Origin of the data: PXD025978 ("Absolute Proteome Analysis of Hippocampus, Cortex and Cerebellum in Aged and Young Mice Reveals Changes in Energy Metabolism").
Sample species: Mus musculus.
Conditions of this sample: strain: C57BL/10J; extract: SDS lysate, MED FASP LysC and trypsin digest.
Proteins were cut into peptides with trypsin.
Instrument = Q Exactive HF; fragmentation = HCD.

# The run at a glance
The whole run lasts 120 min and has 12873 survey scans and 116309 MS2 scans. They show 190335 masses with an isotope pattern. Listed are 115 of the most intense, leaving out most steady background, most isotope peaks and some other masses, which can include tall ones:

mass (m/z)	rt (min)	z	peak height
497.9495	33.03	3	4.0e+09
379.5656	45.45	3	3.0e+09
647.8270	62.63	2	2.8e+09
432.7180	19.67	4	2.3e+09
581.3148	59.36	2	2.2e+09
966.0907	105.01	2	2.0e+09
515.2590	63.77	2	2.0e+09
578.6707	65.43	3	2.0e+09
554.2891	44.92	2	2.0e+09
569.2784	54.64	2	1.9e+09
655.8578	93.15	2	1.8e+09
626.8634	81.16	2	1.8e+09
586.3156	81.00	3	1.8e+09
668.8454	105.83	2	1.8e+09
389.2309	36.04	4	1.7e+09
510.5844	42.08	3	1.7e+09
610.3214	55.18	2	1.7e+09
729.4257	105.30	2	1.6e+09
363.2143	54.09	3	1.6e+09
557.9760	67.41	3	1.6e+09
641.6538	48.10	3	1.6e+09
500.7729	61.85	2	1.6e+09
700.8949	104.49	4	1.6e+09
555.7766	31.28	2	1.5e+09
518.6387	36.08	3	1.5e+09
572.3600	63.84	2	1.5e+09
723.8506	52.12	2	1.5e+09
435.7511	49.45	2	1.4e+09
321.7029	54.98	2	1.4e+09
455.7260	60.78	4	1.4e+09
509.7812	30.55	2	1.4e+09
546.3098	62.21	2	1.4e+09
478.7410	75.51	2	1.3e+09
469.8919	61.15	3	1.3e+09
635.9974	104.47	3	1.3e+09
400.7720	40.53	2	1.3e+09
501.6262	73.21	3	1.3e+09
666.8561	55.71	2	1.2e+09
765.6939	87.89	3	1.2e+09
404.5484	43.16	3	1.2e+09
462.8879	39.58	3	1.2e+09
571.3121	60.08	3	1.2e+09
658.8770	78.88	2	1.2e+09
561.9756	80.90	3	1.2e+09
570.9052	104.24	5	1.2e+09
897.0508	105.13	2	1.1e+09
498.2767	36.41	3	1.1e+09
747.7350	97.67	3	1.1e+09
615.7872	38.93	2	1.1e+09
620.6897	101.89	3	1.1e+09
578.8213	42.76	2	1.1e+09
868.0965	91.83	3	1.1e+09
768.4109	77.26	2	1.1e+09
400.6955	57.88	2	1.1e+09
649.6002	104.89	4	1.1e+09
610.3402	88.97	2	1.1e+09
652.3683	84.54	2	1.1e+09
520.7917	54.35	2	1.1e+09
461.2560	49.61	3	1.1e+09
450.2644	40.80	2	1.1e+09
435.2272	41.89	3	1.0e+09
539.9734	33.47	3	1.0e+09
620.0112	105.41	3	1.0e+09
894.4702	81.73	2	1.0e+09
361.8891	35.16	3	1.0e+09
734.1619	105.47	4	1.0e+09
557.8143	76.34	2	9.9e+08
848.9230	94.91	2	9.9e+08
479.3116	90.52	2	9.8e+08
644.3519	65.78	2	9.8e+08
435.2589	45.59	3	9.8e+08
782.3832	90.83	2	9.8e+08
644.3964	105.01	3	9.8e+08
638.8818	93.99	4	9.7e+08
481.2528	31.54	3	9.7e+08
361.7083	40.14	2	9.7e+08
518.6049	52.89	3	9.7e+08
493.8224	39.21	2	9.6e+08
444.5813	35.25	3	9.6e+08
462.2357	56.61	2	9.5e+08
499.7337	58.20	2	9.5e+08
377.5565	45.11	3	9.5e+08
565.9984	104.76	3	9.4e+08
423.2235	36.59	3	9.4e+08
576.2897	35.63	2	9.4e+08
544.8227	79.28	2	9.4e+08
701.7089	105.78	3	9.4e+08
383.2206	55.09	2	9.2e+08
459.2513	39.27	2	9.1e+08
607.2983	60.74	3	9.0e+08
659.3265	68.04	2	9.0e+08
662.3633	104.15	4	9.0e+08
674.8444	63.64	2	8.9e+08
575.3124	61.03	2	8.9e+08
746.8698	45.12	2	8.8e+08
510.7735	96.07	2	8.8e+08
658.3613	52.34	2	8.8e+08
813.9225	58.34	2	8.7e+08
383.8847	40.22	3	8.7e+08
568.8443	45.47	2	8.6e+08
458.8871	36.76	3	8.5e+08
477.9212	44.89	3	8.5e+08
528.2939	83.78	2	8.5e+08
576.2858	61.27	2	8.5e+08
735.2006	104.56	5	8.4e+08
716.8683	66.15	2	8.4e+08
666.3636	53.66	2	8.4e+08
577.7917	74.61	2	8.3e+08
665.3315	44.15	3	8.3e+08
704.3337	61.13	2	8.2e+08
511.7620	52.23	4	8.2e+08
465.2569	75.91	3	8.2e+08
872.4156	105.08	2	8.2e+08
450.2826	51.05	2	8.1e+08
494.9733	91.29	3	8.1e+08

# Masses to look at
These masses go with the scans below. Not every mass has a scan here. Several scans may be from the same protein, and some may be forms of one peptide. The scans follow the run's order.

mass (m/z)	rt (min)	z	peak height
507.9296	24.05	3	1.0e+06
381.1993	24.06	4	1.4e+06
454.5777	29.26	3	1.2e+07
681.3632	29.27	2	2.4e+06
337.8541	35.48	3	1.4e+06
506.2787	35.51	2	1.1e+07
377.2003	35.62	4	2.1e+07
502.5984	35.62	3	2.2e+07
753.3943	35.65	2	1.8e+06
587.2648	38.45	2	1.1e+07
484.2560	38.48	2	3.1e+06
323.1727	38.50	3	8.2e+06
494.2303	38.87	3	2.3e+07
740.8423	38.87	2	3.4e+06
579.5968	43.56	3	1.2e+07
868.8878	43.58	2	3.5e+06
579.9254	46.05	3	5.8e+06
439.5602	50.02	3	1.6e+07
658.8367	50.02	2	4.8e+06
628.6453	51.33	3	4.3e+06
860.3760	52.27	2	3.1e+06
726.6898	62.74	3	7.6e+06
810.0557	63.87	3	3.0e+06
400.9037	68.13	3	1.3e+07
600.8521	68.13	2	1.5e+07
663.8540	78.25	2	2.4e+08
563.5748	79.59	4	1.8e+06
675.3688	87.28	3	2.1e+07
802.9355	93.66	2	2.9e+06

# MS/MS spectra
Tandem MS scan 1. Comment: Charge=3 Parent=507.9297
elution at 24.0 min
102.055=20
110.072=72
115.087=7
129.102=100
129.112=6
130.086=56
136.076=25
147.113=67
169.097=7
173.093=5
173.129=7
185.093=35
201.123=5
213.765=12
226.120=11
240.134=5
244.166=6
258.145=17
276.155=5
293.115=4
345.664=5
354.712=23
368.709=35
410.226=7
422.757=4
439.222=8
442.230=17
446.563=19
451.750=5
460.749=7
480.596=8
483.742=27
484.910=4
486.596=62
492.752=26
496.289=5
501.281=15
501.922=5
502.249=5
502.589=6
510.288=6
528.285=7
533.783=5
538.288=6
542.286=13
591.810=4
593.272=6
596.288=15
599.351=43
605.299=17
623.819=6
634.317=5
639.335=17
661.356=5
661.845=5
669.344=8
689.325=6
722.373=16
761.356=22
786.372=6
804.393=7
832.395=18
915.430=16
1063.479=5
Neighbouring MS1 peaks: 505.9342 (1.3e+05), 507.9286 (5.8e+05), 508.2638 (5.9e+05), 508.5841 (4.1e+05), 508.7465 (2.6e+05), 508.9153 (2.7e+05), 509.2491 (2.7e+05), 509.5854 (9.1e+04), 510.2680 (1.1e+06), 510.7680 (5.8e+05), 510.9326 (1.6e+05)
Fragment annotation: 147.113 -> y1; 276.155 -> y2; 439.222 -> y3; 538.288 -> y4; 639.335 -> y5; 786.372 -> y6; 599.351 -> b5; 368.709 -> b6(2+); 442.230 -> b7(2+); 492.752 -> b8(2+); 542.286 -> b9(2+); 623.819 -> b10(2+); 129.102 -> y1-H2O; 130.086 -> y1-NH3; 258.145 -> y2-H2O; 722.373 -> y6-CH4SO; 483.742 -> b8-H2O(2+); 486.596 -> parent-CH4SO(3+); 501.922 -> parent-H2O(3+); 502.249 -> parent-NH3(3+); 173.129 -> int TV-CO; 201.123 -> int TV; 293.115 -> int YE; 102.055 -> Imm-E; 110.072 -> Imm-H; 129.112 -> Imm-R; 136.076 -> Imm-Y
Peptide: LRTVEHM[Oxidation]TVYEK (firm, 99%)
Protein: Glycerophosphocholine cholinephosphodiesterase ENPP6 (Enpp6, Q8BGN3)

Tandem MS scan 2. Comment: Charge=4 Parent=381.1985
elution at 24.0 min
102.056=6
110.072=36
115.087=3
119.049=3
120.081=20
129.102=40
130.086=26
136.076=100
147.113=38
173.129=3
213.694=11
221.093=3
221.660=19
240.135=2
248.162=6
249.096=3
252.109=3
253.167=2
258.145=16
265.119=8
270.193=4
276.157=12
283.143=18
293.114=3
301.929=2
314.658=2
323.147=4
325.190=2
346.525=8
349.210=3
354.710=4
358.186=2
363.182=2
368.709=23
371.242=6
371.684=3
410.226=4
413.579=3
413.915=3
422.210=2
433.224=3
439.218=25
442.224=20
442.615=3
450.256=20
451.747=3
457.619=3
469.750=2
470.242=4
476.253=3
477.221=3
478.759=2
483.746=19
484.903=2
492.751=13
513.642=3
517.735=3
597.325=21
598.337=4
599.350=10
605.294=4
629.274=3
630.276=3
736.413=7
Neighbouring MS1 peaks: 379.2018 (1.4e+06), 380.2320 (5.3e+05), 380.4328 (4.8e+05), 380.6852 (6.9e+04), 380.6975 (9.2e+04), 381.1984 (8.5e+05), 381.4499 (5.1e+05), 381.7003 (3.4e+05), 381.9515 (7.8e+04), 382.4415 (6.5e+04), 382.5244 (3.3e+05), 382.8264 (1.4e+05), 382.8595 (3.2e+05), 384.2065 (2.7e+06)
The same neutral mass as scan 1, at another charge and at about the same time. The peaks in common include scan 1's b5, b6(2+), b7(2+), b8(2+), y1, y2 and y3.
Fragment annotation: 147.113 -> y1; 276.157 -> y2; 439.218 -> y3; 470.242 -> y11(3+); 270.193 -> b2; 371.242 -> b3; 599.350 -> b5; 736.413 -> b6; 368.709 -> b6(2+); 442.224 -> b7(2+); 492.751 -> b8(2+); 129.102 -> y1-H2O; 130.086 -> y1-NH3; 258.145 -> y2-H2O; 517.735 -> y8-H2O(2+); 253.167 -> b2-NH3; 433.224 -> b7-H2O(2+); 483.746 -> b8-H2O(2+); 265.119 -> int YE-CO; 293.114 -> int YE; 102.056 -> Imm-E; 110.072 -> Imm-H; 136.076 -> Imm-Y
Peptide: LRTVEHM[Oxidation]TVYEK (firm, 99%)
Protein: Glycerophosphocholine cholinephosphodiesterase ENPP6 (Enpp6, Q8BGN3)

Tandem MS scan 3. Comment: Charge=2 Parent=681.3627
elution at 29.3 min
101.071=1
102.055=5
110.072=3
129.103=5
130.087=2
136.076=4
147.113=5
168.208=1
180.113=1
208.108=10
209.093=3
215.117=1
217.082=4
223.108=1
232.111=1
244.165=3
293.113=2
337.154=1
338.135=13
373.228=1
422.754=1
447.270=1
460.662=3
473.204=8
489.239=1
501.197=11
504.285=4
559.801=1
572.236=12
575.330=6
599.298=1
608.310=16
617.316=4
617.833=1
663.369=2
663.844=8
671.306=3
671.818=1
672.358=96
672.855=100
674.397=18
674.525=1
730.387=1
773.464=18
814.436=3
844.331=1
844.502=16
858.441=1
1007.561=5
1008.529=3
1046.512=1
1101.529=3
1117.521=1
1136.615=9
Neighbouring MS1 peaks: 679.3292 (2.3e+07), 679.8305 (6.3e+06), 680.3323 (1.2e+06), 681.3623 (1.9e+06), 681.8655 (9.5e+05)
Fragment annotation: 147.113 -> y1; 447.270 -> y4; 575.330 -> y5; 674.397 -> y6; 773.464 -> y7; 844.502 -> y8; 422.754 -> y8(2+); 1007.561 -> y9; 504.285 -> y9(2+); 1136.615 -> y10; 608.310 -> b11(2+); 129.103 -> y1-H2O; 130.087 -> y1-NH3; 559.801 -> y10-H2O(2+); 208.108 -> b2-H2O; 209.093 -> b2-NH3; 337.154 -> b3-H2O; 338.135 -> b3-NH3; 501.197 -> b4-NH3; 572.236 -> b5-NH3; 671.306 -> b6-NH3; 599.298 -> b11-H2O(2+); 101.071 -> a1; 672.358 -> parent-H2O(2+); 672.855 -> parent-NH3(2+); 293.113 -> int EY; 102.055 -> Imm-E; 136.076 -> Imm-Y
Peptide: QPEYAVVQRGSK (firm, 99%)
Protein: Neuronal cell adhesion molecule (Nrcam, Q810U4)

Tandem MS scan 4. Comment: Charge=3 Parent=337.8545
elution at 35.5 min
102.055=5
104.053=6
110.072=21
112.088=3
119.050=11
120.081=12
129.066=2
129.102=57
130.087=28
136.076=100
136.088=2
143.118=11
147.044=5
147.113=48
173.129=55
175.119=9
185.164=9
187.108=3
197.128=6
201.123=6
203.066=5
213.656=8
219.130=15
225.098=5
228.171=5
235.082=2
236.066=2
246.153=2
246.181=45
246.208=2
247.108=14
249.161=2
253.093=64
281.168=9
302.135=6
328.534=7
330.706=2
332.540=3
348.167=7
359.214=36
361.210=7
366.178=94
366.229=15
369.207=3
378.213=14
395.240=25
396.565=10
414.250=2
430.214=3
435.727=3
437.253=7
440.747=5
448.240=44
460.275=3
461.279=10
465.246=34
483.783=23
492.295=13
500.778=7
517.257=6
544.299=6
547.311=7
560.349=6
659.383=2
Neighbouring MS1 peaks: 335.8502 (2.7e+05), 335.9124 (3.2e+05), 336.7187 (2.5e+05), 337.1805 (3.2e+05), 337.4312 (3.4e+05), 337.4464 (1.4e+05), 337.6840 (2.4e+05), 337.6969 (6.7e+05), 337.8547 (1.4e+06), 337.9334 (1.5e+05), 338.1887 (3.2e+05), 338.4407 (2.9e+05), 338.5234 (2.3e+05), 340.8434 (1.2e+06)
Fragment annotation: 147.113 -> y1; 246.181 -> y2; 361.210 -> y3; 448.240 -> y4; 547.311 -> y5; 253.093 -> b2; 366.178 -> b3; 465.246 -> b4; 129.102 -> y1-H2O; 130.087 -> y1-NH3; 228.171 -> y2-H2O; 235.082 -> b2-H2O; 348.167 -> b3-H2O; 225.098 -> a2; 437.253 -> a4; 187.108 -> int VS; 203.066 -> int SD; 302.135 -> int VSD; 110.072 -> Imm-H
Peptide: DHLVVSDVK (firm, 99%)
Protein: Neuronal cell adhesion molecule (Nrcam, Q810U4)

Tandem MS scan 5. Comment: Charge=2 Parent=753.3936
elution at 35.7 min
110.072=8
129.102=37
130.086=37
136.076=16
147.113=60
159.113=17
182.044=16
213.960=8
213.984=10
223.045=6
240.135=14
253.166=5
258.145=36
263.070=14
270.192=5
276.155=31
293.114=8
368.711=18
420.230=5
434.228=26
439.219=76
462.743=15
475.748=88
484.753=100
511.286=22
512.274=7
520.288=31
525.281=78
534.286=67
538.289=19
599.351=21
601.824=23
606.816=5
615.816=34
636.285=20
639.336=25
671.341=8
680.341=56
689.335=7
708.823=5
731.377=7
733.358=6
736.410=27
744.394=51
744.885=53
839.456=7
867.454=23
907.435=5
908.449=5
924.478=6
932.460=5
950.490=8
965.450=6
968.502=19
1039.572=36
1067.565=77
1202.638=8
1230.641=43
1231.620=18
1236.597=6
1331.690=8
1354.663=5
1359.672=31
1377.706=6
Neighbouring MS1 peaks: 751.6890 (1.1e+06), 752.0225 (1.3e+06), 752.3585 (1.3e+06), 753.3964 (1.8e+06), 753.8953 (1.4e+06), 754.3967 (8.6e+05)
Relative to scan 2, the neutral mass is about 15.99 Da lighter. Shared peaks include that scan's b2, b5, b6, b6(2+), y1, y2 and y3. Moved by the same mass, divided by the ion's charge: scan 2's b7(2+) to 434.228, b8(2+) to 484.753.
Fragment annotation: 147.113 -> y1; 276.155 -> y2; 439.219 -> y3; 538.289 -> y4; 639.336 -> y5; 907.435 -> y7; 1236.597 -> y10; 270.192 -> b2; 599.351 -> b5; 736.410 -> b6; 368.711 -> b6(2+); 867.454 -> b7; 434.228 -> b7(2+); 968.502 -> b8; 484.753 -> b8(2+); 1067.565 -> b9; 534.286 -> b9(2+); 1230.641 -> b10; 615.816 -> b10(2+); 1359.672 -> b11; 680.341 -> b11(2+); 129.102 -> y1-H2O; 130.086 -> y1-NH3; 258.145 -> y2-H2O; 253.166 -> b2-NH3; 950.490 -> b8-H2O; 475.748 -> b8-H2O(2+); 525.281 -> b9-H2O(2+); 606.816 -> b10-H2O(2+); 671.341 -> b11-H2O(2+); 839.456 -> a7; 1039.572 -> a9; 1202.638 -> a10; 744.394 -> parent-H2O(2+); 744.885 -> parent-NH3(2+); 293.114 -> int YE; 110.072 -> Imm-H; 136.076 -> Imm-Y
Peptide: LRTVEHMTVYEK (firm, 99%)
Protein: Glycerophosphocholine cholinephosphodiesterase ENPP6 (Enpp6, Q8BGN3)

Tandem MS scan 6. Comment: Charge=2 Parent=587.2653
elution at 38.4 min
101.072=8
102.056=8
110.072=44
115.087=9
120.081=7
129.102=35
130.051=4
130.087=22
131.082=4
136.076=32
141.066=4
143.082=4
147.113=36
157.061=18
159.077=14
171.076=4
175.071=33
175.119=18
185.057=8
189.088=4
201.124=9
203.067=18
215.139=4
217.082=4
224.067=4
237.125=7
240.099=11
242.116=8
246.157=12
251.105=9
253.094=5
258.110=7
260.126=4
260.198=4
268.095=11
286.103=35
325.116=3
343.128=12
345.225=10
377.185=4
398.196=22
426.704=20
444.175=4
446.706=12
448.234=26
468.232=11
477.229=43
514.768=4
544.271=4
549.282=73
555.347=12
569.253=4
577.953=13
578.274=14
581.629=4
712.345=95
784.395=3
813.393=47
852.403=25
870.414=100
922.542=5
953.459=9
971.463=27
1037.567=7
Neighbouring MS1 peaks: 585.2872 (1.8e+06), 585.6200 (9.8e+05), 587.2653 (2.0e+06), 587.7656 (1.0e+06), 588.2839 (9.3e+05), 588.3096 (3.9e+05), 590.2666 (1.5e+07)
Fragment annotation: 175.119 -> y1; 246.157 -> y2; 345.225 -> y3; 448.234 -> y4; 549.282 -> y5; 712.345 -> y6; 813.393 -> y7; 870.414 -> y8; 971.463 -> y9; 203.067 -> b2; 398.196 -> y7-H2O(2+); 852.403 -> y8-H2O; 426.704 -> y8-H2O(2+); 953.459 -> y9-H2O; 477.229 -> y9-H2O(2+); 185.057 -> b2-H2O; 286.103 -> b3-H2O; 343.128 -> b4-H2O; 444.175 -> b5-H2O; 175.071 -> a2; 131.082 -> int TG-CO; 141.066 -> int TG-H2O; 159.077 -> int TG; 171.076 -> int ST-H2O; 189.088 -> int ST; 242.116 -> int TGT-H2O; 260.126 -> int TGT; 136.076 -> Imm-Y
Peptide: DSTGTYTCVAR (firm, 99%)
Protein: Neuronal cell adhesion molecule (Nrcam, Q810U4)

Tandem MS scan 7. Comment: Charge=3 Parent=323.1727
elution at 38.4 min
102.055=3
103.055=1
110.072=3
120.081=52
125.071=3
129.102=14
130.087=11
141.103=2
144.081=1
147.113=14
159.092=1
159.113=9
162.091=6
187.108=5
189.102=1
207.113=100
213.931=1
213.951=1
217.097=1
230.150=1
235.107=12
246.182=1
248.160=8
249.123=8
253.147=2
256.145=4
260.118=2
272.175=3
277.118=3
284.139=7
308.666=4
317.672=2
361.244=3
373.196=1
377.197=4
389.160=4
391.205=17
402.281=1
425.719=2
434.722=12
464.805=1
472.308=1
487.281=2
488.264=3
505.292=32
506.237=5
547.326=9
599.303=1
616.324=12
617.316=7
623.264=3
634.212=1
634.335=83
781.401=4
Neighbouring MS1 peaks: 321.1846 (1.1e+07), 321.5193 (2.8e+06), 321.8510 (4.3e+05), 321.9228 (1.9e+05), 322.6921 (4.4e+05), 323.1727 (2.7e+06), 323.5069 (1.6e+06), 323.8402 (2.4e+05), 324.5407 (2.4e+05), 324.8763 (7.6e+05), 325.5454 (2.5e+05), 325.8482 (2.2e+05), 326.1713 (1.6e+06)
Fragment annotation: 147.113 -> y1; 246.182 -> y2; 402.281 -> y3; 505.292 -> y4; 253.147 -> y4(2+); 634.335 -> y5; 317.672 -> y5(2+); 781.401 -> y6; 391.205 -> y6(2+); 434.722 -> y7(2+); 187.108 -> b2; 129.102 -> y1-H2O; 130.087 -> y1-NH3; 487.281 -> y4-H2O; 488.264 -> y4-NH3; 616.324 -> y5-H2O; 308.666 -> y5-H2O(2+); 425.719 -> y7-H2O(2+); 159.113 -> a2; 207.113 -> int SF-CO; 217.097 -> int SF-H2O; 235.107 -> int SF; 249.123 -> int FE-CO; 260.118 -> int CR; 277.118 -> int FE; 389.160 -> int ECR; 102.055 -> Imm-E; 120.081 -> Imm-F
Peptide: VSFECRVK (firm, 99%)
Protein: Neuronal cell adhesion molecule (Nrcam, Q810U4)

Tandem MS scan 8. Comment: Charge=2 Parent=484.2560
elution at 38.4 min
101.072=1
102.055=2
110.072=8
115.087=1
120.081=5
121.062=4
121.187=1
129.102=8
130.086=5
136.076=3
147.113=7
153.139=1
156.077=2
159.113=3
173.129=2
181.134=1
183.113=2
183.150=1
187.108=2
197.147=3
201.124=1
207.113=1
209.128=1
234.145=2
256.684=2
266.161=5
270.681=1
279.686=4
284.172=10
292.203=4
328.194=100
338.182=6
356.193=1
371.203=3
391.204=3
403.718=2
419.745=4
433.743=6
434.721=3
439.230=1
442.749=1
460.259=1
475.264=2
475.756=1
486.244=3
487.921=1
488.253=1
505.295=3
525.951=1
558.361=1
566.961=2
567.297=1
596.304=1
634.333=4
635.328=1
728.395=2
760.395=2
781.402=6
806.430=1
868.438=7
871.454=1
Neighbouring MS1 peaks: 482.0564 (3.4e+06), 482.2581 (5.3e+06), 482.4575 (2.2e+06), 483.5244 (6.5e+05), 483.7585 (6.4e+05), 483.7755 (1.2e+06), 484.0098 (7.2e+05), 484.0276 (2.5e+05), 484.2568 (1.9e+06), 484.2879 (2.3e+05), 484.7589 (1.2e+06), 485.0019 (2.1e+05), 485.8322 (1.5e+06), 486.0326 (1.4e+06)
Same neutral mass as scan 7, in a different charge state and at about the same time. Shared peaks include that scan's b2, y1, y4, y5, y6, y6(2+) and y7(2+).
Fragment annotation: 147.113 -> y1; 505.295 -> y4; 634.333 -> y5; 781.402 -> y6; 391.204 -> y6(2+); 868.438 -> y7; 434.721 -> y7(2+); 187.108 -> b2; 129.102 -> y1-H2O; 130.086 -> y1-NH3; 159.113 -> a2; 102.055 -> Imm-E; 120.081 -> Imm-F
Peptide: VSFECRVK (firm, 98%)
Protein: Neuronal cell adhesion molecule (Nrcam, Q810U4)

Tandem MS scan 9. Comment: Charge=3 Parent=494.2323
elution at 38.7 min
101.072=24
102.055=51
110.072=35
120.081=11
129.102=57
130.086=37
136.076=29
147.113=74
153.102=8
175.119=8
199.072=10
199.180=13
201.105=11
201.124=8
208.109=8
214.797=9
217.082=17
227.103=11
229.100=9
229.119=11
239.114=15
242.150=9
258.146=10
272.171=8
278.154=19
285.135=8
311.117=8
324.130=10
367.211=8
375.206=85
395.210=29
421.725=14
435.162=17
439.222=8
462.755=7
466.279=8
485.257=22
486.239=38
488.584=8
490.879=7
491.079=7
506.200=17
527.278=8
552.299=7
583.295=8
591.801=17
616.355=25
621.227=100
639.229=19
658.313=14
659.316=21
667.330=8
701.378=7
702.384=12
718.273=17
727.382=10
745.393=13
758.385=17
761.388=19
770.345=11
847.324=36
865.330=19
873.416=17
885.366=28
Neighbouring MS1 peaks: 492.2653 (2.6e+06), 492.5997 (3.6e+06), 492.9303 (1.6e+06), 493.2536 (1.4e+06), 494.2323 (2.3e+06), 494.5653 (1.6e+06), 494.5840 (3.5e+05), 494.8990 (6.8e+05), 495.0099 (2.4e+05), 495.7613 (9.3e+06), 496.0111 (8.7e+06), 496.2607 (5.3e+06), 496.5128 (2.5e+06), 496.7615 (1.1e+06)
Fragment annotation: 147.113 -> y1; 278.154 -> y2; 375.206 -> y3; 616.355 -> y5; 745.393 -> y6; 421.725 -> y7(2+); 583.295 -> y10(2+); 639.229 -> b6; 865.330 -> b8; 129.102 -> y1-H2O; 130.086 -> y1-NH3; 485.257 -> y4-H2O; 486.239 -> y4-NH3; 727.382 -> y6-H2O; 435.162 -> b4-H2O; 506.200 -> b5-H2O; 621.227 -> b6-H2O; 311.117 -> b6-H2O(2+); 718.273 -> b7-H2O; 847.324 -> b8-H2O; 102.055 -> a1; 217.082 -> a2; 201.105 -> int PM-CO; 227.103 -> int PE; 229.100 -> int PM; 242.150 -> int IQ; 324.130 -> int DAH; 101.072 -> Imm-Q; 110.072 -> Imm-H
Peptide: EDAHADPEIQPMK (firm, 99%)
Protein: Neuronal cell adhesion molecule (Nrcam, Q810U4)

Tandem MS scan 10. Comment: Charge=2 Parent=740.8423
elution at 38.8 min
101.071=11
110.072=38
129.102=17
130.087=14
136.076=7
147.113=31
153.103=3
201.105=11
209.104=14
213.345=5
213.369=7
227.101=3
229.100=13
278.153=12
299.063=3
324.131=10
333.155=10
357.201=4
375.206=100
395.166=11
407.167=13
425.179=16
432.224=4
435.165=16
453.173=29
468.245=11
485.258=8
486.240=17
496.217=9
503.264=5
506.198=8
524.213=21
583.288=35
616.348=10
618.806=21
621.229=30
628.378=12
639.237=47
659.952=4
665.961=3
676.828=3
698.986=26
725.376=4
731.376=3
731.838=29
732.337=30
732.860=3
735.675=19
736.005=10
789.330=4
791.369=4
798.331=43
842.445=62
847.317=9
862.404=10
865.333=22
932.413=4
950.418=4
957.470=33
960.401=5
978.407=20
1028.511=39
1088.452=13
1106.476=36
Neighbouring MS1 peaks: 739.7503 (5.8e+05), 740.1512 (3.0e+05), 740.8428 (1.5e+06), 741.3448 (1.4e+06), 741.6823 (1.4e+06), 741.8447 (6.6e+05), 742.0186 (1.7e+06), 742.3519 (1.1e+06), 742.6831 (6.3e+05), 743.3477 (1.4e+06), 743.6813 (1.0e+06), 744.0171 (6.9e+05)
Same neutral mass as scan 9, at another charge and at about the same time. Shared peaks include that scan's b6, b8, y1, y2, y3, y5 and y10(2+).
Fragment annotation: 147.113 -> y1; 278.153 -> y2; 375.206 -> y3; 503.264 -> y4; 616.348 -> y5; 842.445 -> y7; 957.470 -> y8; 1028.511 -> y9; 583.288 -> y10(2+); 618.806 -> y11(2+); 453.173 -> b4; 524.213 -> b5; 639.237 -> b6; 865.333 -> b8; 1106.476 -> b10; 129.102 -> y1-H2O; 130.087 -> y1-NH3; 485.258 -> y4-H2O; 486.240 -> y4-NH3; 435.165 -> b4-H2O; 506.198 -> b5-H2O; 621.229 -> b6-H2O; 847.317 -> b8-H2O; 960.401 -> b9-H2O; 425.179 -> a4; 496.217 -> a5; 731.838 -> parent-H2O(2+); 201.105 -> int PM-CO; 209.104 -> int AH; 227.101 -> int PE; 229.100 -> int PM; 324.131 -> int DAH; 395.166 -> int DAHA; 468.245 -> int PEIQ; 101.071 -> Imm-Q; 110.072 -> Imm-H; 732.337 -> parent-H2O(2+) iso1
Peptide: EDAHADPEIQPMK (firm, 99%)
Protein: Neuronal cell adhesion molecule (Nrcam, Q810U4)

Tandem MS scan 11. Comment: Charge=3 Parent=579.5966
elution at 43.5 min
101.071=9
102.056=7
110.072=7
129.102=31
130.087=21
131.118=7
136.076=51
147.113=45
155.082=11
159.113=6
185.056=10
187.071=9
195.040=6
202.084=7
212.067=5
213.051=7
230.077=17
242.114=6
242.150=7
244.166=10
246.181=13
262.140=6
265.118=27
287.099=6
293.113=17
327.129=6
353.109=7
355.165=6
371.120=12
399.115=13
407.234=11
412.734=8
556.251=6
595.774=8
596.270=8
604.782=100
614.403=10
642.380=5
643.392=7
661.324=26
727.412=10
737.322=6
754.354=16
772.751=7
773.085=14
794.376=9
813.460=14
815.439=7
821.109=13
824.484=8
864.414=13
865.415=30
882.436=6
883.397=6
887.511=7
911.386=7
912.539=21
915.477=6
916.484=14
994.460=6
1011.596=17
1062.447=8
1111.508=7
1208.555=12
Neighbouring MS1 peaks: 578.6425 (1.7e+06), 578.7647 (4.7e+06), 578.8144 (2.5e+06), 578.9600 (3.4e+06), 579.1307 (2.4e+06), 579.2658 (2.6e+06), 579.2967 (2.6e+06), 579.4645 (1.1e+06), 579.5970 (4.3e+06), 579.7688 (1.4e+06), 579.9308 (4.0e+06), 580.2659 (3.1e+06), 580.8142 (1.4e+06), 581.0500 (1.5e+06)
Fragment annotation: 147.113 -> y1; 262.140 -> y2; 882.436 -> y7; 1111.508 -> y9; 556.251 -> y9(2+); 1208.555 -> y10; 604.782 -> y10(2+); 661.324 -> y11(2+); 754.354 -> y13(2+); 230.077 -> b2; 287.099 -> b3; 129.102 -> y1-H2O; 130.087 -> y1-NH3; 864.414 -> y7-H2O; 595.774 -> y10-H2O(2+); 596.270 -> y10-NH3(2+); 212.067 -> b2-H2O; 213.051 -> b2-NH3; 399.115 -> b4-NH3; 202.084 -> a2; 187.071 -> int GE; 327.129 -> int PND; 102.056 -> Imm-E
Peptide: DNGELPNDERFSTDK (firm, 99%)
Protein: Neuronal cell adhesion molecule (Nrcam, Q810U4)

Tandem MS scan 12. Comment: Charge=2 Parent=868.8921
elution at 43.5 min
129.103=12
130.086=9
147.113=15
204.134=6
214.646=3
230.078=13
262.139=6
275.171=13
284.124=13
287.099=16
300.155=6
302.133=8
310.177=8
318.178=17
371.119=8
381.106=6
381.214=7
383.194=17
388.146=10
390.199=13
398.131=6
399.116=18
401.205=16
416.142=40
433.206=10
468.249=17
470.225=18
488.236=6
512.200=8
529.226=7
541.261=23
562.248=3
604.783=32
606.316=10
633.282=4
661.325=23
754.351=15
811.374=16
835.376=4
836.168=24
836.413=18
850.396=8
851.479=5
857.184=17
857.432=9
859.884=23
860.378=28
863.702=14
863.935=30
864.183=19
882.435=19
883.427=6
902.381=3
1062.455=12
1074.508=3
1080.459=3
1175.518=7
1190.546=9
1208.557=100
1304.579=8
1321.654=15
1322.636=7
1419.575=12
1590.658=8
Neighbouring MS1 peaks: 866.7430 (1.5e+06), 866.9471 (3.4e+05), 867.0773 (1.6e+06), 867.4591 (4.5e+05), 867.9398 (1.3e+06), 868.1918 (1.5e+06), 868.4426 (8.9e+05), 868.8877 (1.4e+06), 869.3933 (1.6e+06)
Same neutral mass as scan 11, at another charge and at about the same time. Shared peaks include scan 11's b3, y1, y2, y7, y10, y10(2+), y11(2+) and y13(2+).
Fragment annotation: 147.113 -> y1; 262.139 -> y2; 882.435 -> y7; 1208.557 -> y10; 604.783 -> y10(2+); 1321.654 -> y11; 661.325 -> y11(2+); 754.351 -> y13(2+); 811.374 -> y14(2+); 230.078 -> b2; 287.099 -> b3; 416.142 -> b4; 529.226 -> b5; 1590.658 -> b14; 129.103 -> y1-H2O; 130.086 -> y1-NH3; 433.206 -> y7-NH3(2+); 1190.546 -> y10-H2O; 398.131 -> b4-H2O; 399.116 -> b4-NH3; 512.200 -> b5-NH3; 388.146 -> a4; 859.884 -> parent-H2O(2+); 860.378 -> parent-NH3(2+); 300.155 -> int GEL
Peptide: DNGELPNDERFSTDK (firm, 99%)
Protein: Neuronal cell adhesion molecule (Nrcam, Q810U4)

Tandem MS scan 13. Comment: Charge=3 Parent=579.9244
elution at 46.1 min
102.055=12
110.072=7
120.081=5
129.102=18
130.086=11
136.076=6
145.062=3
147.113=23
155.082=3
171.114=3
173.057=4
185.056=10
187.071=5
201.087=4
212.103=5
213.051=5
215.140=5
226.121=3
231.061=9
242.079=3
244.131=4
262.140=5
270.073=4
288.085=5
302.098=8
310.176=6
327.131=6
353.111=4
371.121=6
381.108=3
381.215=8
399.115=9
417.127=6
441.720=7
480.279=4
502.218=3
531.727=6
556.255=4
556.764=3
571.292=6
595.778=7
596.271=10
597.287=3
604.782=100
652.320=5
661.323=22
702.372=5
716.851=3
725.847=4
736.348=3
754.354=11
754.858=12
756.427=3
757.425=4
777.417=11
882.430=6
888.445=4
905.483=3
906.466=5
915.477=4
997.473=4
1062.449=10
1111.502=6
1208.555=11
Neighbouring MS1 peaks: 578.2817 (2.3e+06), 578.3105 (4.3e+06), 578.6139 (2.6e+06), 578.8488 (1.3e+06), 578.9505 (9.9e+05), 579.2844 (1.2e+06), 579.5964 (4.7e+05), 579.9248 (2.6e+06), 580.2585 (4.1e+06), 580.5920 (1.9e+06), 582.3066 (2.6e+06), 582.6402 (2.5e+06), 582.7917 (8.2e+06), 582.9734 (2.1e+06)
Against scan 12, this peptide measures about 0.98 Da heavier. Recurring here: that scan's y1, y2, y7, y10, y10(2+), y11(2+) and y13(2+). Moved by the same mass: scan 12's b2 to 231.061, b3 to 288.085, b4 to 417.127.
Fragment annotation: 147.113 -> y1; 262.140 -> y2; 597.287 -> y5; 882.430 -> y7; 441.720 -> y7(2+); 1111.502 -> y9; 556.255 -> y9(2+); 1208.555 -> y10; 604.782 -> y10(2+); 661.323 -> y11(2+); 725.847 -> y12(2+); 754.354 -> y13(2+); 231.061 -> b2; 288.085 -> b3; 417.127 -> b4; 129.102 -> y1-H2O; 130.086 -> y1-NH3; 244.131 -> y2-H2O; 595.778 -> y10-H2O(2+); 596.271 -> y10-NH3(2+); 652.320 -> y11-H2O(2+); 213.051 -> b2-H2O; 270.073 -> b3-H2O; 399.115 -> b4-H2O; 145.062 -> int N[Deamidated]G-CO; 173.057 -> int N[Deamidated]G; 187.071 -> int GE; 212.103 -> int PN; 302.098 -> int N[Deamidated]GE; 327.131 -> int PND; 102.055 -> Imm-E; 120.081 -> Imm-F; 754.858 -> y13(2+) iso1
Peptide: DN[Deamidated]GELPNDERFSTDK (firm, 98%)
Protein: Neuronal cell adhesion molecule (Nrcam, Q810U4)

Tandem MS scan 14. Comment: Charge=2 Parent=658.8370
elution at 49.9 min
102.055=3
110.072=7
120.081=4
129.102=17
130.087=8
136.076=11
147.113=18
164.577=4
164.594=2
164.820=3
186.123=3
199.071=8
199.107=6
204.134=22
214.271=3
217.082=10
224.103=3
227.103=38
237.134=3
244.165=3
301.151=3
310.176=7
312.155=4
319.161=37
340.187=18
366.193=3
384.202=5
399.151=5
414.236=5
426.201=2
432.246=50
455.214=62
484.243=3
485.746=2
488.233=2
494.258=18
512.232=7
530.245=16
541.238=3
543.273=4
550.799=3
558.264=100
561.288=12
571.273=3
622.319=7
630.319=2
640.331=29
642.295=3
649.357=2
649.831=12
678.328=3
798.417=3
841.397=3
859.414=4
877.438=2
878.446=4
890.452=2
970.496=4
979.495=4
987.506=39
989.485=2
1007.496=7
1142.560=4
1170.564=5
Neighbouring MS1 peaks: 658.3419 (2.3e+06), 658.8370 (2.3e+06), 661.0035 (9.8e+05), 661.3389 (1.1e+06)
Fragment annotation: 147.113 -> y1; 310.176 -> y2; 890.452 -> y6; 987.506 -> y7; 494.258 -> y7(2+); 550.799 -> y8(2+); 217.082 -> b2; 1007.496 -> b8; 1170.564 -> b9; 129.102 -> y1-H2O; 130.087 -> y1-NH3; 485.746 -> y7-NH3(2+); 199.071 -> b2-H2O; 312.155 -> b3-H2O; 989.485 -> b8-H2O; 102.055 -> a1; 979.495 -> a8; 1142.560 -> a9; 649.831 -> parent-H2O(2+); 841.397 -> int PNRFYY; 120.081 -> Imm-F; 136.076 -> Imm-Y
Peptide: ESIPNRFYYK (firm, 99%)
Protein: Glycerophosphocholine cholinephosphodiesterase ENPP6 (Enpp6, Q8BGN3)

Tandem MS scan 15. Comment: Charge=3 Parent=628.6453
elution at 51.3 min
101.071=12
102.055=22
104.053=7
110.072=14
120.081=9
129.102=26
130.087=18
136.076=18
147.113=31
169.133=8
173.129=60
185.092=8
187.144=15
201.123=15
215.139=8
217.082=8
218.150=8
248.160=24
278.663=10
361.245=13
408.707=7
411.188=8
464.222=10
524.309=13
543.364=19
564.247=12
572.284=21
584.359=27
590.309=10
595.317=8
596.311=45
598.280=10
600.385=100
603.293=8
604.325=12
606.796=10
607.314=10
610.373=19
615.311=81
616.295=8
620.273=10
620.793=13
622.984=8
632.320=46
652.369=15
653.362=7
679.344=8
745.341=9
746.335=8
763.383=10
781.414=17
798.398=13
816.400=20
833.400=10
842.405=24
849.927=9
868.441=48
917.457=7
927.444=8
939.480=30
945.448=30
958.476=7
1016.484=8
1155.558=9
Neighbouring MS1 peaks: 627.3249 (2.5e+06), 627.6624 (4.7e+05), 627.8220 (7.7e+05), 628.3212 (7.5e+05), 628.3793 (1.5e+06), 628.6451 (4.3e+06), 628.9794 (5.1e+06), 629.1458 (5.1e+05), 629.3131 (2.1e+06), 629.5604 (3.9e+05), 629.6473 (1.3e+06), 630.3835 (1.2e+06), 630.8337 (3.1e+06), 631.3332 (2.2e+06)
Fragment annotation: 147.113 -> y1; 248.160 -> y2; 361.245 -> y3; 524.309 -> y4; 652.369 -> y5; 781.414 -> y6; 868.441 -> y7; 939.480 -> y8; 1155.558 -> y10; 842.405 -> y15(2+); 201.123 -> b2; 632.320 -> b6; 816.400 -> b8; 408.707 -> b8(2+); 945.448 -> b9; 1016.484 -> b10; 129.102 -> y1-H2O; 130.087 -> y1-NH3; 833.400 -> y15-H2O(2+); 798.398 -> b8-H2O; 927.444 -> b9-H2O; 464.222 -> b9-H2O(2+); 173.129 -> a2; 604.325 -> a6; 917.457 -> a9; 185.092 -> int PS; 187.144 -> int LT-CO; 215.139 -> int LT; 217.082 -> int SE; 101.071 -> Imm-Q; 102.055 -> Imm-E; 104.053 -> Imm-M; 136.076 -> Imm-Y
Peptide: SIGRSMPSEASEQYLTK (firm, 99%)
Protein: Neuronal cell adhesion molecule (Nrcam, Q810U4)

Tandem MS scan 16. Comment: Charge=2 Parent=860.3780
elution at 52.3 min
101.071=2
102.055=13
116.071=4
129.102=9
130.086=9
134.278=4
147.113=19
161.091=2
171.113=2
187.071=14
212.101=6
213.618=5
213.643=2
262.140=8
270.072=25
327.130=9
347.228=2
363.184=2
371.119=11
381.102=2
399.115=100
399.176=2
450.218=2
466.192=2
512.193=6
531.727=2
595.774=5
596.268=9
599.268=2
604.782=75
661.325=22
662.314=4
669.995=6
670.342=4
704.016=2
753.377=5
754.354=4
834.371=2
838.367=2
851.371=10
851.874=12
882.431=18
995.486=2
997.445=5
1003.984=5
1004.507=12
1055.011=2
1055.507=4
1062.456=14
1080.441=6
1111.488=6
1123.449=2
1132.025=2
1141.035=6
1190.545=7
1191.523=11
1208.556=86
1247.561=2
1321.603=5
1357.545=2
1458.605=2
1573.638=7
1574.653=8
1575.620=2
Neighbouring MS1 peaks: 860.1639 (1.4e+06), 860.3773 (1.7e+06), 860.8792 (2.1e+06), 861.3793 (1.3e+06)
Relative to scan 11, this peptide measures about 17.03 Da lighter. The peaks in common include that scan's y1, y2, y7, y9, y10, y10(2+), y11(2+) and y13(2+). Moved by the same mass: scan 11's b3 to 270.072.
Fragment annotation: 147.113 -> y1; 262.140 -> y2; 363.184 -> y3; 450.218 -> y4; 753.377 -> y6; 882.431 -> y7; 997.445 -> y8; 1111.488 -> y9; 1208.556 -> y10; 604.782 -> y10(2+); 661.325 -> y11(2+); 754.354 -> y13(2+); 270.072 -> b3; 399.115 -> b4; 512.193 -> b5; 1123.449 -> b10; 1357.545 -> b12; 1458.605 -> b13; 1573.638 -> b14; 129.102 -> y1-H2O; 130.086 -> y1-NH3; 1190.545 -> y10-H2O; 1191.523 -> y10-NH3; 595.774 -> y10-H2O(2+); 596.268 -> y10-NH3(2+); 381.102 -> b4-H2O; 371.119 -> a4; 851.371 -> parent-H2O(2+); 851.874 -> parent-NH3(2+); 187.071 -> int GE; 212.101 -> int PN; 327.130 -> int PND; 102.055 -> Imm-E; 1574.653 -> b14 iso1
Peptide: DN[Ammonia-loss]GELPNDERFSTDK (fair, 75%) or other (speculative, 25%)
Protein: Neuronal cell adhesion molecule (Nrcam, Q810U4), if the peptide is right

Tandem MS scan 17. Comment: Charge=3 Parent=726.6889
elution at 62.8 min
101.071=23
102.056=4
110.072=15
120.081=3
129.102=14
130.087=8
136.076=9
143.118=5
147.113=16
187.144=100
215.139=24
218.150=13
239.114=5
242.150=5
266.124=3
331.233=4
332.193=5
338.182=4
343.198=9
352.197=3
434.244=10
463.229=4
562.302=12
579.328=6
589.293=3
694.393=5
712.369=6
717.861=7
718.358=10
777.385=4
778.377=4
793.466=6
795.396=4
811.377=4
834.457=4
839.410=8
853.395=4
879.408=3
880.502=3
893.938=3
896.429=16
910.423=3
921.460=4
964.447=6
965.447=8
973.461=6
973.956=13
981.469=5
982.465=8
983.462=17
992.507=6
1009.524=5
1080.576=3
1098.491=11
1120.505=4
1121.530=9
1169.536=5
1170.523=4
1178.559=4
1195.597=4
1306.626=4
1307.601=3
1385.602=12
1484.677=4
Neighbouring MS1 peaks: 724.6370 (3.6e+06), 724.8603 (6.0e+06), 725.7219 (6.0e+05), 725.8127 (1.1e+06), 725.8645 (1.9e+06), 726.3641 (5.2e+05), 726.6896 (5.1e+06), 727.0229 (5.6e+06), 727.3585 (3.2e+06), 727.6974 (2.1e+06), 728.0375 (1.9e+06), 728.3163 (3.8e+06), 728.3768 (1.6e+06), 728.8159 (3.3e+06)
Fragment annotation: 147.113 -> y1; 218.150 -> y2; 331.233 -> y3; 434.244 -> y4; 562.302 -> y5; 839.410 -> y7; 896.429 -> y8; 983.462 -> y9; 1098.491 -> y10; 1169.536 -> y11; 1385.602 -> y13; 1484.677 -> y14; 811.377 -> y15(2+); 982.465 -> y18(2+); 215.139 -> b2; 343.198 -> b3; 694.393 -> b6; 793.466 -> b7; 1009.524 -> b9; 1080.576 -> b10; 1195.597 -> b11; 129.102 -> y1-H2O; 130.087 -> y1-NH3; 879.408 -> y8-NH3; 965.447 -> y9-H2O; 973.461 -> y18-H2O(2+); 973.956 -> y18-NH3(2+); 992.507 -> b9-NH3; 1178.559 -> b11-NH3; 589.293 -> b11-H2O(2+); 187.144 -> a2; 239.114 -> int TH; 242.150 -> int LQ; 338.182 -> int THV; 352.197 -> int ITH; 101.071 -> Imm-Q; 102.056 -> Imm-E; 110.072 -> Imm-H; 136.076 -> Imm-Y
Peptide: TLQITHVSEADSGNYQCIAK (firm, 99%)
Protein: Neuronal cell adhesion molecule (Nrcam, Q810U4)

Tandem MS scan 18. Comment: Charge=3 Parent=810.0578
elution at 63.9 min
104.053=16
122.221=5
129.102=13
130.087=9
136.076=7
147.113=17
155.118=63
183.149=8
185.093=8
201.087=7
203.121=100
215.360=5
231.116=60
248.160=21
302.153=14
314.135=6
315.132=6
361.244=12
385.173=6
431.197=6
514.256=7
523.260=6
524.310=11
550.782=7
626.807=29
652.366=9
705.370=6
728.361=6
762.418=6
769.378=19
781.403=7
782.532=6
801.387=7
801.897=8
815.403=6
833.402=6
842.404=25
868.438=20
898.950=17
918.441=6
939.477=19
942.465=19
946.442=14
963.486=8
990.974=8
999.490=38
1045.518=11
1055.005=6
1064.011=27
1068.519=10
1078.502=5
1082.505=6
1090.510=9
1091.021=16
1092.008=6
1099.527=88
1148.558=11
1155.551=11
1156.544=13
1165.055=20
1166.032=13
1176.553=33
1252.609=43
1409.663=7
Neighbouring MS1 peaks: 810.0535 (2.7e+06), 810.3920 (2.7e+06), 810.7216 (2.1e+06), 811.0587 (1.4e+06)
Relative to scan 15, the neutral mass is about 544.24 Da heavier. Recurring here: scan 15's y3, y4, y5, y6, y7, y8, y10 and y15(2+). Moved by the same mass: scan 15's b6 to 1176.553 (b11 here).
Fragment annotation: 147.113 -> y1; 248.160 -> y2; 361.244 -> y3; 524.310 -> y4; 652.366 -> y5; 781.403 -> y6; 868.438 -> y7; 939.477 -> y8; 1068.519 -> y9; 1155.551 -> y10; 1252.609 -> y11; 626.807 -> y11(2+); 842.404 -> y15(2+); 898.950 -> y16(2+); 942.465 -> y17(2+); 999.490 -> y18(2+); 1064.011 -> y19(2+); 1099.527 -> y20(2+); 1165.055 -> y21(2+); 231.116 -> b2; 302.153 -> b3; 431.197 -> b4; 1045.518 -> b10; 523.260 -> b10(2+); 1176.553 -> b11; 129.102 -> y1-H2O; 130.087 -> y1-NH3; 833.402 -> y15-H2O(2+); 990.974 -> y18-NH3(2+); 1055.005 -> y19-H2O(2+); 1090.510 -> y20-H2O(2+); 1156.544 -> y21-NH3(2+); 514.256 -> b10-H2O(2+); 1082.505 -> b20-NH3(2+); 203.121 -> a2; 1148.558 -> a11; 185.093 -> int PS; 201.087 -> int AE; 314.135 -> int PSE; 315.132 -> int AEN; 385.173 -> int PSEA; 104.053 -> Imm-M; 136.076 -> Imm-Y; 1091.021 -> y20-H2O(2+) iso1
Peptide: VMAENSIGRSMPSEASEQYLTK (firm, 99%)
Protein: Neuronal cell adhesion molecule (Nrcam, Q810U4)

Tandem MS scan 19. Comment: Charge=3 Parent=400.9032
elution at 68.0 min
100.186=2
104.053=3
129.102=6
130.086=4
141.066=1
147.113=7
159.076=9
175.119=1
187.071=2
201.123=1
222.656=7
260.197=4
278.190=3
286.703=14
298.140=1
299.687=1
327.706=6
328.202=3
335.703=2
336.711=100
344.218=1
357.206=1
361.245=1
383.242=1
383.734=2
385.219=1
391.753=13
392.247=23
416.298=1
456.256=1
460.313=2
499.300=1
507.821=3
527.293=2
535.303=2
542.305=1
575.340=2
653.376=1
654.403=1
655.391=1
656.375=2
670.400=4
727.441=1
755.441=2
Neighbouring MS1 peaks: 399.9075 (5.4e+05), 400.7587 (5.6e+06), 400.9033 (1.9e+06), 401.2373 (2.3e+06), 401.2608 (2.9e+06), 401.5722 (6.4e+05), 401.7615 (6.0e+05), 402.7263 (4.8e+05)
Fragment annotation: 147.113 -> y1; 260.197 -> y2; 460.313 -> y4; 575.340 -> y5; 507.821 -> y9(2+); 187.071 -> b2; 456.256 -> b4; 527.293 -> b5; 129.102 -> y1-H2O; 130.086 -> y1-NH3; 727.441 -> y7-H2O; 159.076 -> a2; 499.300 -> a5
Peptide: DALRAVDTVLK (firm, 98%)
Protein: Glycerophosphocholine cholinephosphodiesterase ENPP6 (Enpp6, Q8BGN3)

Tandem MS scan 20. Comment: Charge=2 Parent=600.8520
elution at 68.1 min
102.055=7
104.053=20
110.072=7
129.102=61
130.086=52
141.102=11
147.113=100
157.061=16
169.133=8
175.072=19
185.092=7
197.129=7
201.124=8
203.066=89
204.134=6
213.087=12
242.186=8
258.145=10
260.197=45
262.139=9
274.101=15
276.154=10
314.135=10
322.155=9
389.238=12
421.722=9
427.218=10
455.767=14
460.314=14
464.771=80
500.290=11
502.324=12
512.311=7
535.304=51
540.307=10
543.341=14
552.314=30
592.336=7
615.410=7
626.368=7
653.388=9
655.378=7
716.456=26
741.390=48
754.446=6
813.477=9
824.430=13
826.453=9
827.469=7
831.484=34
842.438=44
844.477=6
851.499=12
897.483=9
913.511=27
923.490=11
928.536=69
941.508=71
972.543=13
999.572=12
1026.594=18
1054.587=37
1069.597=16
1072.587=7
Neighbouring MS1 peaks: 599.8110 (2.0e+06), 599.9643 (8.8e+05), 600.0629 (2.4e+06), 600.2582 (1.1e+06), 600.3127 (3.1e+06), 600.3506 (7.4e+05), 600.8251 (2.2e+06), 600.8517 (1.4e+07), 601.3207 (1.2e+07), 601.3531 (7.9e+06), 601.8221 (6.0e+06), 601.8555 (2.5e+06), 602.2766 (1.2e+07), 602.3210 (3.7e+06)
The same neutral mass as scan 19, at another charge and at about the same time. The peaks in common include that scan's y1, y2 and y4.
Fragment annotation: 147.113 -> y1; 260.197 -> y2; 460.314 -> y4; 543.341 -> y10(2+); 626.368 -> b6; 741.390 -> b7; 842.438 -> b8; 421.722 -> b8(2+); 941.508 -> b9; 1054.587 -> b10; 129.102 -> y1-H2O; 130.086 -> y1-NH3; 242.186 -> y2-H2O; 824.430 -> b8-H2O; 923.490 -> b9-H2O; 913.511 -> a9; 1026.594 -> a10; 592.336 -> parent-NH3(2+)
Peptide: DALRAVDTVLK (firm, 99%)
Protein: Glycerophosphocholine cholinephosphodiesterase ENPP6 (Enpp6, Q8BGN3)

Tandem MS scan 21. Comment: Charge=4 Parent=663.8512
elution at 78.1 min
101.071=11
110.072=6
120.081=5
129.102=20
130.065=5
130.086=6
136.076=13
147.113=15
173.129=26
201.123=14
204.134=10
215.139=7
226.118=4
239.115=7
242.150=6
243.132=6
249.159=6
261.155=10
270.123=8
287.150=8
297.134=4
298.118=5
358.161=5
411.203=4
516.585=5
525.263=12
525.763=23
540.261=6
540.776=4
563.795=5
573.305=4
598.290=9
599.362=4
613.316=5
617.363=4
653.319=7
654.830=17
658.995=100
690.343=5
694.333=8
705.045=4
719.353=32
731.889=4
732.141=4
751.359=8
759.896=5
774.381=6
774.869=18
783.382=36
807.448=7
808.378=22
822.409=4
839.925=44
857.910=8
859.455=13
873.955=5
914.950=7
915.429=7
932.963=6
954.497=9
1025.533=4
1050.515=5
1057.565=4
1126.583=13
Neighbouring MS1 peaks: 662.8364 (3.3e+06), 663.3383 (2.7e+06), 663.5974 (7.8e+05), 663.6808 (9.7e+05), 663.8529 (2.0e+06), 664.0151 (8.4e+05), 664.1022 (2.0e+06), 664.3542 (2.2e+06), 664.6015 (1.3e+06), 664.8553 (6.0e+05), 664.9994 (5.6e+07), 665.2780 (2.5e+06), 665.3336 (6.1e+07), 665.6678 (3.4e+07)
Fragment annotation: 147.113 -> y1; 204.134 -> y2; 859.455 -> y15(2+); 573.305 -> y15(3+); 705.045 -> y19(3+); 239.115 -> b2; 540.261 -> b5; 694.333 -> b7; 129.102 -> y1-H2O; 130.086 -> y1-NH3; 101.071 -> Imm-Q; 110.072 -> Imm-H; 136.076 -> Imm-Y
Peptide: THGMLPGLQPYSHYALNVRVVN[Deamidated]GK (fair, 75%) or THGMLPGLQPYSHYALN[Deamidated]VRVVNGK (speculative, 10%) or other (speculative, 15%)
The fragments leave the site open.
Protein: Neuronal cell adhesion molecule (Nrcam, Q810U4)

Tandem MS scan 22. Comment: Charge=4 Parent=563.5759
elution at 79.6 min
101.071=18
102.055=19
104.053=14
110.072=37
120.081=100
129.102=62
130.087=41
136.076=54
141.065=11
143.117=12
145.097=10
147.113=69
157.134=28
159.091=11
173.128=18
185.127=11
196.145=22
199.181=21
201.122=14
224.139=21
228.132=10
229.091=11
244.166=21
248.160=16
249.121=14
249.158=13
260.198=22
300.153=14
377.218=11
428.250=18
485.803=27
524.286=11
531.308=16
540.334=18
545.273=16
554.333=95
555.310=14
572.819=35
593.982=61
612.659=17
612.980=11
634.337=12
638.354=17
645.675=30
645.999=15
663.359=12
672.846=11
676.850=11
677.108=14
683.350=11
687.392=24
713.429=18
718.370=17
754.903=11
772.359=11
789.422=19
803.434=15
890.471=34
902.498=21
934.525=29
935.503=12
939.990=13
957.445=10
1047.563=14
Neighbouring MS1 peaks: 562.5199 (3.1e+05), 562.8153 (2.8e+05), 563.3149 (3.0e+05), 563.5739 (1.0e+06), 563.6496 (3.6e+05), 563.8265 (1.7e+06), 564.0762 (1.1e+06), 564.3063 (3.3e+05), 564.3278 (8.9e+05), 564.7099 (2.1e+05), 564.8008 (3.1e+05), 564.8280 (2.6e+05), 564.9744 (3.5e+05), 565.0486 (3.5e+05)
Fragment annotation: 147.113 -> y1; 260.198 -> y2; 1047.563 -> y9; 524.286 -> y9(2+); 572.819 -> y10(2+); 754.903 -> y13(2+); 531.308 -> b4; 485.803 -> b8(2+); 554.333 -> b9(2+); 890.471 -> b15(2+); 593.982 -> b15(3+); 939.990 -> b16(2+); 129.102 -> y1-H2O; 130.087 -> y1-NH3; 228.132 -> int IN; 102.055 -> Imm-E; 110.072 -> Imm-H; 120.081 -> Imm-F
Peptide: RFINLVARHPPFSEDVLLK (firm, 99%)
Protein: Sorting nexin-8 (Snx8, Q8CFD4)

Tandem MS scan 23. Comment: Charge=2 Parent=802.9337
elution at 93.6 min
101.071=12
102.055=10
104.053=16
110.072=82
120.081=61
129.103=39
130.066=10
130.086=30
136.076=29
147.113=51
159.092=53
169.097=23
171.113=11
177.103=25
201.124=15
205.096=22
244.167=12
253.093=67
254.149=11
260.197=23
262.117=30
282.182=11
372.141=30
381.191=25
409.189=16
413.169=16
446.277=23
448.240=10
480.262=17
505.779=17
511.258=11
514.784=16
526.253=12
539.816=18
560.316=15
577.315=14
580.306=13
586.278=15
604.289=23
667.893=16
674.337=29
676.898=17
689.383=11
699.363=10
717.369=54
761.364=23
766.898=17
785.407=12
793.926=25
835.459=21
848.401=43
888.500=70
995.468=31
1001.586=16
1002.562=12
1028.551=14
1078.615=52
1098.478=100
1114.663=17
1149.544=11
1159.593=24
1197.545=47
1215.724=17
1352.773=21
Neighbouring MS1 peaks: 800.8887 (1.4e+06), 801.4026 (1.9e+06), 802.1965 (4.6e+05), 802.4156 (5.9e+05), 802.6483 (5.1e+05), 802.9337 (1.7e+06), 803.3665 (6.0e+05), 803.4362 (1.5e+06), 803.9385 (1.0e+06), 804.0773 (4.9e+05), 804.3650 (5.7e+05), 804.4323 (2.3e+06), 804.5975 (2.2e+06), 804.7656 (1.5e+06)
Fragment annotation: 147.113 -> y1; 260.197 -> y2; 446.277 -> y3; 577.315 -> y4; 888.500 -> y7; 1001.586 -> y8; 1114.663 -> y9; 1215.724 -> y10; 1352.773 -> y11; 676.898 -> y11(2+); 253.093 -> b2; 604.289 -> b5; 717.369 -> b6; 1028.551 -> b9; 514.784 -> b9(2+); 1159.593 -> b10; 580.306 -> b10(2+); 129.103 -> y1-H2O; 130.086 -> y1-NH3; 667.893 -> y11-H2O(2+); 372.141 -> b3-H2O; 586.278 -> b5-H2O; 699.363 -> b6-H2O; 505.779 -> b9-H2O(2+); 793.926 -> parent-H2O(2+); 104.053 -> Imm-M; 110.072 -> Imm-H; 159.092 -> Imm-W
Peptide: HDHTLIPTIMWLK (firm, 99%)
Protein: Neuronal cell adhesion molecule (Nrcam, Q810U4)
Probable second peptide in the scan: GFGFVCFSSPEEATK [z=2] - 205.096 -> b2; 262.117 -> b3; 409.189 -> b4; 448.240 -> y4; 674.337 -> y6; 761.364 -> y7; 848.401 -> y8; 995.468 -> y9; 1098.478 -> y10; 1197.545 -> y11

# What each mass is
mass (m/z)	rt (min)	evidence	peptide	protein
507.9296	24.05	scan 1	LRTVEHM[Oxidation]TVYEK	Enpp6
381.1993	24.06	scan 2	LRTVEHM[Oxidation]TVYEK	Enpp6
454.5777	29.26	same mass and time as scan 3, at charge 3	QPEYAVVQRGSK	Nrcam
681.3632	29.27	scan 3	QPEYAVVQRGSK	Nrcam
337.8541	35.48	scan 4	DHLVVSDVK	Nrcam
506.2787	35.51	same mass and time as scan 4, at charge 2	DHLVVSDVK	Nrcam
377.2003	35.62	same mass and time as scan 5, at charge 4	LRTVEHMTVYEK	Enpp6
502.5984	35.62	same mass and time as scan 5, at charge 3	LRTVEHMTVYEK	Enpp6
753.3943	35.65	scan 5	LRTVEHMTVYEK	Enpp6
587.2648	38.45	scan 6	DSTGTYTCVAR	Nrcam
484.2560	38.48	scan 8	VSFECRVK	Nrcam
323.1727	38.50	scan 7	VSFECRVK	Nrcam
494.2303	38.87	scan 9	EDAHADPEIQPMK	Nrcam
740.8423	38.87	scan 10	EDAHADPEIQPMK	Nrcam
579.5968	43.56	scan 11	DNGELPNDERFSTDK	Nrcam
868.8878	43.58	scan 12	DNGELPNDERFSTDK	Nrcam
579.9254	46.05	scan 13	DN[Deamidated]GELPNDERFSTDK	Nrcam
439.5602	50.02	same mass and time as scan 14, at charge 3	ESIPNRFYYK	Enpp6
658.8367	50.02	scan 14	ESIPNRFYYK	Enpp6
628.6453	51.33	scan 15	SIGRSMPSEASEQYLTK	Nrcam
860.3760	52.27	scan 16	DN[Ammonia-loss]GELPNDERFSTDK (uncertain)	Nrcam, if the peptide is right
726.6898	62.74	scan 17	TLQITHVSEADSGNYQCIAK	Nrcam
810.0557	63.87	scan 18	VMAENSIGRSMPSEASEQYLTK	Nrcam
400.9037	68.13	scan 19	DALRAVDTVLK	Enpp6
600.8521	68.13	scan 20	DALRAVDTVLK	Enpp6
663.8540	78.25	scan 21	THGMLPGLQPYSHYALNVRVVN[Deamidated]GK (site uncertain)	Nrcam
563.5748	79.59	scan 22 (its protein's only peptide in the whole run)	RFINLVARHPPFSEDVLLK	Snx8 (rests on one peptide)
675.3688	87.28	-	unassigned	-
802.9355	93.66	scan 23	HDHTLIPTIMWLK	Nrcam

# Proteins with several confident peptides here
- Scans 1, 2, 5, 14, 19 and 20: 3 peptides of Glycerophosphocholine cholinephosphodiesterase ENPP6 (Enpp6, Q8BGN3). These scans cover residues 208-218 and 290-311 of its 440 residues.
- Scans 3, 4, 6, 7, 8, 9, 10, 11, 12, 13, 15, 17, 18, 21 and 23: 11 peptides of Neuronal cell adhesion molecule (Nrcam, Q810U4). These scans cover residues 318-337, 512-522, 545-601, 715-736, 905-928 and 1156-1168 of its 1256 residues. Scan 16 may belong here too.